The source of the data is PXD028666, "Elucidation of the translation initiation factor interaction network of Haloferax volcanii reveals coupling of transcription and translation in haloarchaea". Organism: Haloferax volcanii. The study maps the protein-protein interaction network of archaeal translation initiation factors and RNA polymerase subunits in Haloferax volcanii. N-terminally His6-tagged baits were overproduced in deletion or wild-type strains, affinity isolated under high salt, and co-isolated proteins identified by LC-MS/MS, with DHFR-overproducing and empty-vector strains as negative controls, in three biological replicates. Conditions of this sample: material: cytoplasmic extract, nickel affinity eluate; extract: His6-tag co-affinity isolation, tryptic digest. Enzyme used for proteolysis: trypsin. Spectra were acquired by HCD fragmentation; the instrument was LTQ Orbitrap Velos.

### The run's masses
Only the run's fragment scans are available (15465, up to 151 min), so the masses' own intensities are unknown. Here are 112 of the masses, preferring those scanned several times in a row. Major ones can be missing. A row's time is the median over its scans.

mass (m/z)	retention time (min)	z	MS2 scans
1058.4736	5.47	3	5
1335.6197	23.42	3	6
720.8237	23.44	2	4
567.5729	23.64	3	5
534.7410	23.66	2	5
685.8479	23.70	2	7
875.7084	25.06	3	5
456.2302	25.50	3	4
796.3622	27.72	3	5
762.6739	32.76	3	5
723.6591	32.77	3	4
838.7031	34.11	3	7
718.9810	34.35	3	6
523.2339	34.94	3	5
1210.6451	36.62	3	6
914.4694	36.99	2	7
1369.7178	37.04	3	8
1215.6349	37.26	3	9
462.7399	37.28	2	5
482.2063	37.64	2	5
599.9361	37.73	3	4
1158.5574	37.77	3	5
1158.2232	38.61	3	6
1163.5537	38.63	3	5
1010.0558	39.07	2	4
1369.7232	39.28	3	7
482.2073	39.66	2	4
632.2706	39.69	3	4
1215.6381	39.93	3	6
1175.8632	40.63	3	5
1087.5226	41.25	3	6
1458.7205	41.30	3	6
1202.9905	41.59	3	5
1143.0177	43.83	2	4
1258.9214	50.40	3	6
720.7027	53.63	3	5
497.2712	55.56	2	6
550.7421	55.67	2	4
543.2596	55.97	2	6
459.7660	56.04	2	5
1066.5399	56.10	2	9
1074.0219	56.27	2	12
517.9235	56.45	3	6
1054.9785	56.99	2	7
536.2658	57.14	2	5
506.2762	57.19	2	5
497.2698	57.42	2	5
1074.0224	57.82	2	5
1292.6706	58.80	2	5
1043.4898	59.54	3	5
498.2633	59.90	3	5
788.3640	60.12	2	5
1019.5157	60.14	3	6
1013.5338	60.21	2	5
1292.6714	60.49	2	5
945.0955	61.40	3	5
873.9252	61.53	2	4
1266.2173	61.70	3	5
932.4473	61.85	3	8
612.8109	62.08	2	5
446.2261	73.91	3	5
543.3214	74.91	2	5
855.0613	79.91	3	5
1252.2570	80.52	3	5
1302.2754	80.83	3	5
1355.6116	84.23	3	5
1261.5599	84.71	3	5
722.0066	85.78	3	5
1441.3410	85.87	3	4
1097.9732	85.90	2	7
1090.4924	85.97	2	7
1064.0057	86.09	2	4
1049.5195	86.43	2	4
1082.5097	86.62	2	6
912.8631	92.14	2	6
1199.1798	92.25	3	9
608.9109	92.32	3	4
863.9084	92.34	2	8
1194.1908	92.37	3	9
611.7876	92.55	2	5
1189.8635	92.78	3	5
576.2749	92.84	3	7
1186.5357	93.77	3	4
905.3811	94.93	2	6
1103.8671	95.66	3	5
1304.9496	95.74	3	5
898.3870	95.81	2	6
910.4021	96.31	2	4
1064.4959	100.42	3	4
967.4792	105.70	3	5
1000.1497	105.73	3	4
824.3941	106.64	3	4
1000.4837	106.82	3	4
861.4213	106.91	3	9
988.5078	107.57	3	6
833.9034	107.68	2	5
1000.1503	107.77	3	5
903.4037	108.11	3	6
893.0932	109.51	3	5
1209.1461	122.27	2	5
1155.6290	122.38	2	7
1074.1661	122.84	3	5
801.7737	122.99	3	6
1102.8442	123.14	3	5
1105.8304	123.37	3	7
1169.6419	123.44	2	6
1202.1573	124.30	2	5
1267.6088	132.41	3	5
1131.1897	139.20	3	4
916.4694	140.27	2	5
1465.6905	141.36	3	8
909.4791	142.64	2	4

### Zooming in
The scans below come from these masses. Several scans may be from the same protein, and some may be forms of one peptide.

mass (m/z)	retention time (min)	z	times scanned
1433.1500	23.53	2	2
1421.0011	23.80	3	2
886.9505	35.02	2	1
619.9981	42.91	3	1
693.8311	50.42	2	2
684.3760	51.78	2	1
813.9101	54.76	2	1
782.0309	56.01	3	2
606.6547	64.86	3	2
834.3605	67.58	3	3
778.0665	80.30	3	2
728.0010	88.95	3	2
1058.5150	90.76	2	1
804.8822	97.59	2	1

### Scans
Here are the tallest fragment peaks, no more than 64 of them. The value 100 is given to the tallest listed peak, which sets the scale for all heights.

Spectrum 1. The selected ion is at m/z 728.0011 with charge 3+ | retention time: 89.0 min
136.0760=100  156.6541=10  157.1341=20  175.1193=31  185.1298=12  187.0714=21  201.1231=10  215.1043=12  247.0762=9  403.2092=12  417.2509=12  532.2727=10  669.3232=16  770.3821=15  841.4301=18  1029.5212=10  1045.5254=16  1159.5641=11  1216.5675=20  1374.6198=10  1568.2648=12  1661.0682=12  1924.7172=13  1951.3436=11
Suggested sequence: EGYVDMISAGNGFATHDIER (very strong)
Protein: Ornithine cyclodeaminase (JK351_03835, A0A8T5BWY1)
Peak assignments:
136.0760=100 [immonium Y]  156.6541=10 [?]  157.1341=20 [?]  175.1193=31 [y1]  185.1298=12 [?]  187.0714=21 [b2]  201.1231=10 [int(IS)]  215.1043=12 [int(VD)]  247.0762=9 [int(DM)]  403.2092=12 [?]  417.2509=12 [y3]  532.2727=10 [y4]  669.3232=16 [y5]  770.3821=15 [y6]  841.4301=18 [y7]  1029.5212=10 [?]  1045.5254=16 [y9]  1159.5641=11 [y10]  1216.5675=20 [y11]  1374.6198=10 [y13]  1568.2648=12 [?]  1661.0682=12 [?]  1924.7172=13 [?]  1951.3436=11 [?]

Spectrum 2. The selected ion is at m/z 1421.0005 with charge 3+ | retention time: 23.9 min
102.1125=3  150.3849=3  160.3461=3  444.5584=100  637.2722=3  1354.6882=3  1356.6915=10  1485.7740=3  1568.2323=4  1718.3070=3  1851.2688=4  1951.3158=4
Suggested sequence: DAYADLGATTQEAMDIAETSM[Oxidation]DIVRTFVPDETLN[Deamidated]DRLR (weak)
Protein: Precorrin-8X methylmutase (JK351_02980, A0A8T5CIH3), if the peptide is right
Peak assignments:
102.1125=3 [?]  150.3849=3 [?]  160.3461=3 [?]  444.5584=100 [?]  637.2722=3 [?]  1354.6882=3 [y23^2]  1356.6915=10 [?]  1485.7740=3 [?]  1568.2323=4 [?]  1718.3070=3 [?]  1851.2688=4 [?]  1951.3158=4 [?]

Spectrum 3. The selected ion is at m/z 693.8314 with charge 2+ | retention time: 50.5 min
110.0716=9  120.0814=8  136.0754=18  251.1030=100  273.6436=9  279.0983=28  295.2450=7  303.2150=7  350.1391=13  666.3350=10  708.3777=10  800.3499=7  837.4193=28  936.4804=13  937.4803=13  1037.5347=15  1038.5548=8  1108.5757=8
Suggested sequence: no confident match

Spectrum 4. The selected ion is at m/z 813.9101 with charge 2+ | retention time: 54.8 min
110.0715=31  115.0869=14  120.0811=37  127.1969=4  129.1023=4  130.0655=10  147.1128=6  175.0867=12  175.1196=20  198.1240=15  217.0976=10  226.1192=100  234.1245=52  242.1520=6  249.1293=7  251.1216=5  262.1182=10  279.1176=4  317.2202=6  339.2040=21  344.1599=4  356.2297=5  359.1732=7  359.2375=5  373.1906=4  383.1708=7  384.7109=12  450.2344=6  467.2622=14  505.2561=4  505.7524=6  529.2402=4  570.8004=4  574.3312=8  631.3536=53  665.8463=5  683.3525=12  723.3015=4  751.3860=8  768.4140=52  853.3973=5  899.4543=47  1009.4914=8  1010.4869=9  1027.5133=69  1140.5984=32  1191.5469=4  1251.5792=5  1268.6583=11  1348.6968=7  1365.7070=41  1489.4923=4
Suggested sequence: NFPQIQMHGGSAAIR (very strong)
Protein: NifU family protein (FQA18_19100, A0A558FRJ8)
Peak assignments:
110.0715=31 [immonium H]  115.0869=14 [?]  120.0811=37 [immonium F]  127.1969=4 [?]  129.1023=4 [?]  130.0655=10 [?]  147.1128=6 [?]  175.0867=12 [?]  175.1196=20 [y1]  198.1240=15 [int(PQ-CO)]  217.0976=10 [?]  226.1192=100 [int(PQ)]  234.1245=52 [a2]  242.1520=6 [int(QI)]  249.1293=7 [?]  251.1216=5 [?]  262.1182=10 [b2]  279.1176=4 [?]  317.2202=6 [?]  339.2040=21 [int(PQI)]  344.1599=4 [?]  356.2297=5 [?]  359.1732=7 [b3]  359.2375=5 [y3]  373.1906=4 [int(FPQ)]  383.1708=7 [?]  384.7109=12 [y8^2]  450.2344=6 [y9^2]  467.2622=14 [int(PQIQ)]  505.2561=4 [y10-H2O^2]  505.7524=6 [y10-NH3^2]  529.2402=4 [?]  570.8004=4 [y11^2]  574.3312=8 [y6]  631.3536=53 [y7]  665.8463=5 [?]  683.3525=12 [y13^2]  723.3015=4 [?]  751.3860=8 [y8-NH3]  768.4140=52 [y8]  853.3973=5 [?]  899.4543=47 [y9]  1009.4914=8 [?]  1010.4869=9 [y10-NH3]  1027.5133=69 [y10]  1140.5984=32 [y11]  1191.5469=4 [?]  1251.5792=5 [?]  1268.6583=11 [y12]  1348.6968=7 [y13-NH3]  1365.7070=41 [y13]  1489.4923=4 [?]

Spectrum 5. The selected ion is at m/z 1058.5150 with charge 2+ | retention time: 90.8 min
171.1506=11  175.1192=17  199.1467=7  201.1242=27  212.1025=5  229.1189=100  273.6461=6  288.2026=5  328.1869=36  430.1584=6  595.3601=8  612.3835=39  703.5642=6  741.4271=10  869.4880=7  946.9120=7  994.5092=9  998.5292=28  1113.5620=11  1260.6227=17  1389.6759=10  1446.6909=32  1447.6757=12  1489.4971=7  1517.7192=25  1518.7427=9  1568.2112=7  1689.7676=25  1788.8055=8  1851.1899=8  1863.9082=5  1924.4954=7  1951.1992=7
Suggested sequence: VEVVGDAGEFDEQEPNILR (very strong)
Protein: DNA-directed RNA polymerase subunit Rpo3 (rpo3, A0A558G974)
Peak assignments:
171.1506=11 [int(VV-CO)]  175.1192=17 [y1]  199.1467=7 [int(VV)]  201.1242=27 [a2]  212.1025=5 [int(PN)]  229.1189=100 [b2]  273.6461=6 [?]  288.2026=5 [y2]  328.1869=36 [b3]  430.1584=6 [?]  595.3601=8 [y5-NH3]  612.3835=39 [y5]  703.5642=6 [?]  741.4271=10 [y6]  869.4880=7 [y7]  946.9120=7 [?]  994.5092=9 [?]  998.5292=28 [y8]  1113.5620=11 [y9]  1260.6227=17 [y10]  1389.6759=10 [y11]  1446.6909=32 [y12]  1447.6757=12 [y12 13C]  1489.4971=7 [?]  1517.7192=25 [y13]  1518.7427=9 [y13 13C]  1568.2112=7 [?]  1689.7676=25 [y15]  1788.8055=8 [?]  1851.1899=8 [?]  1863.9082=5 [?]  1924.4954=7 [?]  1951.1992=7 [?]

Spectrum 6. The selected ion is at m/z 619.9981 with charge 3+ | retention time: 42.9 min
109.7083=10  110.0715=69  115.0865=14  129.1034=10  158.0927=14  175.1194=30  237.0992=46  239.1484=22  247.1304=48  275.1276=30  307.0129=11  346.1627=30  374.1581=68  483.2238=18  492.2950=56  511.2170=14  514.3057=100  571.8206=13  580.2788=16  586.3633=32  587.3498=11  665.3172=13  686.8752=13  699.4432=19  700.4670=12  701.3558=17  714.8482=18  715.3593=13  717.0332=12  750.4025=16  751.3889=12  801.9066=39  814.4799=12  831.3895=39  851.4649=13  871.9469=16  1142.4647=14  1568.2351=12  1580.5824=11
Suggested sequence: VRTETEDGRDLGVVVGR (very strong)
Protein: Urease accessory protein UreE (JK351_05795, A0A8T5C1P2)
Peak assignments:
109.7083=10 [?]  110.0715=69 [?]  115.0865=14 [?]  129.1034=10 [?]  158.0927=14 [y1-NH3]  175.1194=30 [y1]  237.0992=46 [?]  239.1484=22 [b2-NH3]  247.1304=48 [?]  275.1276=30 [?]  307.0129=11 [?]  346.1627=30 [?]  374.1581=68 [?]  483.2238=18 [?]  492.2950=56 [?]  511.2170=14 [?]  514.3057=100 [y10^2]  571.8206=13 [y11^2]  580.2788=16 [b10^2]  586.3633=32 [y6]  587.3498=11 [?]  665.3172=13 [b12^2]  686.8752=13 [y13^2]  699.4432=19 [y7]  700.4670=12 [?]  701.3558=17 [?]  714.8482=18 [b13^2]  715.3593=13 [b13^2 13C]  717.0332=12 [?]  750.4025=16 [?]  751.3889=12 [y14^2]  801.9066=39 [y15^2]  814.4799=12 [y8]  831.3895=39 [b7]  851.4649=13 [?]  871.9469=16 [?]  1142.4647=14 [?]  1568.2351=12 [?]  1580.5824=11 [?]

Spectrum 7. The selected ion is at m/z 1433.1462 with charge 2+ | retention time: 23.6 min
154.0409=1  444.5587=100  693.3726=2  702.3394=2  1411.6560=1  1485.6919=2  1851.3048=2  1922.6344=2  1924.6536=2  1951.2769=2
Suggested sequence: [Acetyl]-ATQERPDDPRGDRQADSNADPSGDPR (weak)
Protein: FAD-binding oxidoreductase (FQA18_17355, A0A558G2R3), if the peptide is right
Peak assignments:
154.0409=1 [?]  444.5587=100 [?]  693.3726=2 [?]  702.3394=2 [?]  1411.6560=1 [?]  1485.6919=2 [y14]  1851.3048=2 [?]  1922.6344=2 [?]  1924.6536=2 [?]  1951.2769=2 [?]

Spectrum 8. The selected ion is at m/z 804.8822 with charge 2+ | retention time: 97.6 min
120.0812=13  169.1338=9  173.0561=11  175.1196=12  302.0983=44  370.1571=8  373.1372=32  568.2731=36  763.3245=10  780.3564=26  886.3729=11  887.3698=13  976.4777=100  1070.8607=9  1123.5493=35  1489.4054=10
Suggested sequence: DGEALFPVPDTYER (very strong)
Protein: Urease accessory protein UreE (JK351_05795, A0A8T5C1P2)
Peak assignments:
120.0812=13 [immonium F]  169.1338=9 [?]  173.0561=11 [b2]  175.1196=12 [y1]  302.0983=44 [b3]  370.1571=8 [?]  373.1372=32 [b4]  568.2731=36 [y4]  763.3245=10 [y6-NH3]  780.3564=26 [y6]  886.3729=11 [?]  887.3698=13 [?]  976.4777=100 [y8]  1070.8607=9 [?]  1123.5493=35 [y9]  1489.4054=10 [?]

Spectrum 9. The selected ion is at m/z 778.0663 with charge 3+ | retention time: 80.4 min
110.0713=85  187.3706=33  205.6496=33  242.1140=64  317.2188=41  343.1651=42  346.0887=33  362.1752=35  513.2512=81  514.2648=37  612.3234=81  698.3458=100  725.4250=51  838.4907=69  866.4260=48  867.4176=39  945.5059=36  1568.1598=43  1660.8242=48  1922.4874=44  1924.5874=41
Suggested sequence: SLERPDPALDDDAVLLVGHGSR (strong)
Protein: NAD(P)H-dependent oxidoreductase subunit E (JK351_03005, A0A8T5CJ66)
Peak assignments:
110.0713=85 [immonium H]  187.3706=33 [?]  205.6496=33 [?]  242.1140=64 [?]  317.2188=41 [?]  343.1651=42 [?]  346.0887=33 [int(DDD)]  362.1752=35 [?]  513.2512=81 [y5]  514.2648=37 [?]  612.3234=81 [y6]  698.3458=100 [b6]  725.4250=51 [?]  838.4907=69 [y8]  866.4260=48 [b8]  867.4176=39 [b8 13C]  945.5059=36 [?]  1568.1598=43 [?]  1660.8242=48 [?]  1922.4874=44 [?]  1924.5874=41 [?]

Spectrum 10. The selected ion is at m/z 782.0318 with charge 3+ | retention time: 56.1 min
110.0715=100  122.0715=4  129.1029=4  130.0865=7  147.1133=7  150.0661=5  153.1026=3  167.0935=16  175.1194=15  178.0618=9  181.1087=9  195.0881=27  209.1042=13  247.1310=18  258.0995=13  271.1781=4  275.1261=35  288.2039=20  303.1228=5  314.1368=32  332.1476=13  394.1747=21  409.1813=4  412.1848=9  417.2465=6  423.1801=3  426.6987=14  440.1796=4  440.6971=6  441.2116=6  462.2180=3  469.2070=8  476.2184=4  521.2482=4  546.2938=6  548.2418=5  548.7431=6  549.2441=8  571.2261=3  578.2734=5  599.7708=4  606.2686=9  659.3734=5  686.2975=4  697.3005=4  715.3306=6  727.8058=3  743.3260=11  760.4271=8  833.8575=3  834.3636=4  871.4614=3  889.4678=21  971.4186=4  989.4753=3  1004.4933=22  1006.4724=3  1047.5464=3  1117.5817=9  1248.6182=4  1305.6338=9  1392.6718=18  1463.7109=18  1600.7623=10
Suggested sequence: AFDLADGSERWRYDLESDAK (weak)
Protein: PQQ-like beta-propeller repeat protein (JK351_06235, A0A8T5C0B3), if the peptide is right
Peak assignments:
110.0715=100 [?]  122.0715=4 [?]  129.1029=4 [y1-H2O]  130.0865=7 [y1-NH3]  147.1133=7 [y1]  150.0661=5 [?]  153.1026=3 [?]  167.0935=16 [y3^2]  175.1194=15 [?]  178.0618=9 [?]  181.1087=9 [?]  195.0881=27 [?]  209.1042=13 [?]  247.1310=18 [?]  258.0995=13 [?]  271.1781=4 [?]  275.1261=35 [y5^2]  288.2039=20 [?]  303.1228=5 [?]  314.1368=32 [?]  332.1476=13 [?]  394.1747=21 [?]  409.1813=4 [?]  412.1848=9 [?]  417.2465=6 [?]  423.1801=3 [?]  426.6987=14 [?]  440.1796=4 [?]  440.6971=6 [?]  441.2116=6 [?]  462.2180=3 [y8-NH3^2]  469.2070=8 [?]  476.2184=4 [?]  521.2482=4 [?]  546.2938=6 [?]  548.2418=5 [?]  548.7431=6 [?]  549.2441=8 [y5]  571.2261=3 [?]  578.2734=5 [?]  599.7708=4 [?]  606.2686=9 [?]  659.3734=5 [?]  686.2975=4 [?]  697.3005=4 [?]  715.3306=6 [?]  727.8058=3 [?]  743.3260=11 [?]  760.4271=8 [?]  833.8575=3 [?]  834.3636=4 [?]  871.4614=3 [?]  889.4678=21 [?]  971.4186=4 [?]  989.4753=3 [?]  1004.4933=22 [?]  1006.4724=3 [b17^2]  1047.5464=3 [?]  1117.5817=9 [?]  1248.6182=4 [?]  1305.6338=9 [?]  1392.6718=18 [?]  1463.7109=18 [?]  1600.7623=10 [?]

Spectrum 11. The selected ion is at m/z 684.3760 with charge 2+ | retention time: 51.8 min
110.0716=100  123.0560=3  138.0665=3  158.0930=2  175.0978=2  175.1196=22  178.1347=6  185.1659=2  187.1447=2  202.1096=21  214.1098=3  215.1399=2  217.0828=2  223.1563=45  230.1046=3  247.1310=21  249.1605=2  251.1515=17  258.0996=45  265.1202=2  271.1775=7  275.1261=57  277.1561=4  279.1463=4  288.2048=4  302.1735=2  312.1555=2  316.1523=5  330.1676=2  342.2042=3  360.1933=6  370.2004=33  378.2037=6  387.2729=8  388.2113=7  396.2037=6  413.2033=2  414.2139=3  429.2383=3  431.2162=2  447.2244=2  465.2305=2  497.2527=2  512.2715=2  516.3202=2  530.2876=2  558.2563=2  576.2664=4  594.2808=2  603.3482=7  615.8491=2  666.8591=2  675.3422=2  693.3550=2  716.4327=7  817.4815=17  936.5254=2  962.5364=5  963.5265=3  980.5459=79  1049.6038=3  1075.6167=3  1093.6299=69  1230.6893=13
Suggested sequence: HHIYTISEVIR (very strong)
Protein: Ornithine cyclodeaminase (JK351_03835, A0A8T5BWY1)
Peak assignments:
110.0716=100 [immonium H]  123.0560=3 [?]  138.0665=3 [?]  158.0930=2 [y1-NH3]  175.0978=2 [?]  175.1196=22 [y1]  178.1347=6 [?]  185.1659=2 [?]  187.1447=2 [int(TI-CO)]  202.1096=21 [?]  214.1098=3 [?]  215.1399=2 [int(TI)]  217.0828=2 [int(SE)]  223.1563=45 [int(HI-CO)]  230.1046=3 [?]  247.1310=21 [a2]  249.1605=2 [int(IY-CO)]  251.1515=17 [int(HI)]  258.0996=45 [?]  265.1202=2 [int(YT)]  271.1775=7 [y2-NH3]  275.1261=57 [b2]  277.1561=4 [int(IY)]  279.1463=4 [?]  288.2048=4 [y2]  302.1735=2 [int(TIS)]  312.1555=2 [int(ISE-H2O)]  316.1523=5 [int(SEV)]  330.1676=2 [int(ISE)]  342.2042=3 [int(EVI)]  360.1933=6 [int(IYT-H2O)]  370.2004=33 [b3-H2O]  378.2037=6 [int(IYT)]  387.2729=8 [y3]  388.2113=7 [b3]  396.2037=6 [?]  413.2033=2 [?]  414.2139=3 [int(HIY)]  429.2383=3 [int(ISEV)]  431.2162=2 [int(TISE)]  447.2244=2 [?]  465.2305=2 [int(YTIS)]  497.2527=2 [?]  512.2715=2 [?]  516.3202=2 [y4]  530.2876=2 [?]  558.2563=2 [?]  576.2664=4 [?]  594.2808=2 [?]  603.3482=7 [y5]  615.8491=2 [y10^2]  666.8591=2 [?]  675.3422=2 [?]  693.3550=2 [?]  716.4327=7 [y6]  817.4815=17 [y7]  936.5254=2 [?]  962.5364=5 [y8-H2O]  963.5265=3 [y8-NH3]  980.5459=79 [y8]  1049.6038=3 [?]  1075.6167=3 [y9-H2O]  1093.6299=69 [y9]  1230.6893=13 [y10]

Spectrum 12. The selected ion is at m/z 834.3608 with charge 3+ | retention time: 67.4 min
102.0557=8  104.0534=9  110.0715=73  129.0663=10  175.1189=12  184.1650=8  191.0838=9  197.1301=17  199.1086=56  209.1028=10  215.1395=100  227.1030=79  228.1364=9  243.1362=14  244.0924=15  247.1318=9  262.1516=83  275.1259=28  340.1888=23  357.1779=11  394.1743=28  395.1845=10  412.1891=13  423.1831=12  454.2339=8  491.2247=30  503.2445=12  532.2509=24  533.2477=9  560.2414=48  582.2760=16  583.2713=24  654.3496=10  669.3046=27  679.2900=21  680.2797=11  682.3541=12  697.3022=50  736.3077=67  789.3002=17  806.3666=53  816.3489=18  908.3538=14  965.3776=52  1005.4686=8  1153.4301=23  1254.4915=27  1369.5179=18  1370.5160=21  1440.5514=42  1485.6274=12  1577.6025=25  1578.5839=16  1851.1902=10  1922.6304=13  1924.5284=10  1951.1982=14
Suggested sequence: EIPEINEVHADTGMGGDGGMGGDSR (very strong)
Protein: NifU family protein (FQA18_19100, A0A558FRJ8)
Peak assignments:
102.0557=8 [a1]  104.0534=9 [immonium M]  110.0715=73 [immonium H]  129.0663=10 [?]  175.1189=12 [y1]  184.1650=8 [?]  191.0838=9 [?]  197.1301=17 [?]  199.1086=56 [int(PE-CO)]  209.1028=10 [int(HA)]  215.1395=100 [a2]  227.1030=79 [int(PE)]  228.1364=9 [int(IN)]  243.1362=14 [b2]  244.0924=15 [int(NE)]  247.1318=9 [?]  262.1516=83 [y2]  275.1259=28 [?]  340.1888=23 [b3]  357.1779=11 [int(EIN)]  394.1743=28 [?]  395.1845=10 [?]  412.1891=13 [?]  423.1831=12 [?]  454.2339=8 [int(PEIN)]  491.2247=30 [y5]  503.2445=12 [?]  532.2509=24 [?]  533.2477=9 [?]  560.2414=48 [?]  582.2760=16 [?]  583.2713=24 [int(PEINE)]  654.3496=10 [?]  669.3046=27 [?]  679.2900=21 [y7]  680.2797=11 [?]  682.3541=12 [?]  697.3022=50 [?]  736.3077=67 [y8]  789.3002=17 [y17^2]  806.3666=53 [?]  816.3489=18 [?]  908.3538=14 [y10]  965.3776=52 [y11]  1005.4686=8 [?]  1153.4301=23 [y13]  1254.4915=27 [y14]  1369.5179=18 [y15]  1370.5160=21 [y15 13C]  1440.5514=42 [y16]  1485.6274=12 [?]  1577.6025=25 [y17]  1578.5839=16 [y17 13C]  1851.1902=10 [?]  1922.6304=13 [?]  1924.5284=10 [?]  1951.1982=14 [?]

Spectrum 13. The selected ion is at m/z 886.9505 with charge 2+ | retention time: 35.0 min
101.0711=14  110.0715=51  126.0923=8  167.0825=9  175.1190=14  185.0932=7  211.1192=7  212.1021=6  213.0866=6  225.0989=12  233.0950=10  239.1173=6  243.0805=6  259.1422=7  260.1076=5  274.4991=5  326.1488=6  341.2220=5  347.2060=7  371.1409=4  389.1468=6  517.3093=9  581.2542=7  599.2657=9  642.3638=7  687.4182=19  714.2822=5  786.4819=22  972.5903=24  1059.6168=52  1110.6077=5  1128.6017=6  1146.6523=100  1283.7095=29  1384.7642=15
Suggested sequence: unassigned

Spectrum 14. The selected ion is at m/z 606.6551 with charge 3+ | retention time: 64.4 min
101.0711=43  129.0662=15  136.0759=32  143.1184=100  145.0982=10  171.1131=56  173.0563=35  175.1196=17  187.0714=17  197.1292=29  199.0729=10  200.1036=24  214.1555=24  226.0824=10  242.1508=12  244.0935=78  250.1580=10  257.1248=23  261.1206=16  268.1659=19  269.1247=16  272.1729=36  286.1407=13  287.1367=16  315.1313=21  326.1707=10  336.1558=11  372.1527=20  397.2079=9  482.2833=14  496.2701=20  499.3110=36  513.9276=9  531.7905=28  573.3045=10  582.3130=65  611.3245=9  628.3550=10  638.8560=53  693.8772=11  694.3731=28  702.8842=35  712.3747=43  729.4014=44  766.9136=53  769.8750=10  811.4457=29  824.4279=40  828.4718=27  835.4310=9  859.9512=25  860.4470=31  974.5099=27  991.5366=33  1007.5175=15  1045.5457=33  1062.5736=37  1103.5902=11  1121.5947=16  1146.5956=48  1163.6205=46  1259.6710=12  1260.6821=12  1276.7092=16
Suggested sequence: none found

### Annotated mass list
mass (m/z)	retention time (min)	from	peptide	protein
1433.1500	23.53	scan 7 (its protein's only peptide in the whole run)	[Acetyl]-ATQERPDDPRGDRQADSNADPSGDPR (uncertain)	FAD-binding oxidoreductase (A0A558G2R3), if the peptide is right (rests on one peptide)
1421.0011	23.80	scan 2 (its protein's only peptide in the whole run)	DAYADLGATTQEAMDIAETSM[Oxidation]DIVRTFVPDETLN[Deamidated]DRLR (uncertain)	Precorrin-8X methylmutase (A0A8T5CIH3), if the peptide is right (rests on one peptide)
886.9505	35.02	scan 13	not assigned	-
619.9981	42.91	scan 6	VRTETEDGRDLGVVVGR	Urease accessory protein UreE (A0A8T5C1P2)
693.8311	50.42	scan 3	not assigned	-
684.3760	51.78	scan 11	HHIYTISEVIR	Ornithine cyclodeaminase (A0A8T5BWY1)
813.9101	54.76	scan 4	NFPQIQMHGGSAAIR	NifU family protein (A0A558FRJ8)
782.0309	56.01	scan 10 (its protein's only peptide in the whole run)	AFDLADGSERWRYDLESDAK (uncertain)	PQQ-like beta-propeller repeat protein (A0A8T5C0B3), if the peptide is right (rests on one peptide)
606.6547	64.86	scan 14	not assigned	-
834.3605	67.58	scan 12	EIPEINEVHADTGMGGDGGMGGDSR	NifU family protein (A0A558FRJ8)
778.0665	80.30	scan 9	SLERPDPALDDDAVLLVGHGSR	NAD(P)H-dependent oxidoreductase subunit E (A0A8T5CJ66)
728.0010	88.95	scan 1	EGYVDMISAGNGFATHDIER	Ornithine cyclodeaminase (A0A8T5BWY1)
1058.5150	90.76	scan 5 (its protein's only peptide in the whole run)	VEVVGDAGEFDEQEPNILR	rpo3 (rests on one peptide)
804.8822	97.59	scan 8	DGEALFPVPDTYER	Urease accessory protein UreE (A0A8T5C1P2)

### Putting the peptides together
- Scans 1 and 11: 2 peptides of Ornithine cyclodeaminase (JK351_03835, A0A8T5BWY1). These scans cover residues 229-248 and 271-281 of its 416 residues.
- Scans 4 and 12: 2 peptides of NifU family protein (FQA18_19100, A0A558FRJ8). These scans cover residues 23-37 and 74-98 of its 125 residues.
- Scans 6 and 8: 2 peptides of Urease accessory protein UreE (JK351_05795, A0A8T5C1P2). These scans cover residues 40-56 and 114-127 of its 219 residues.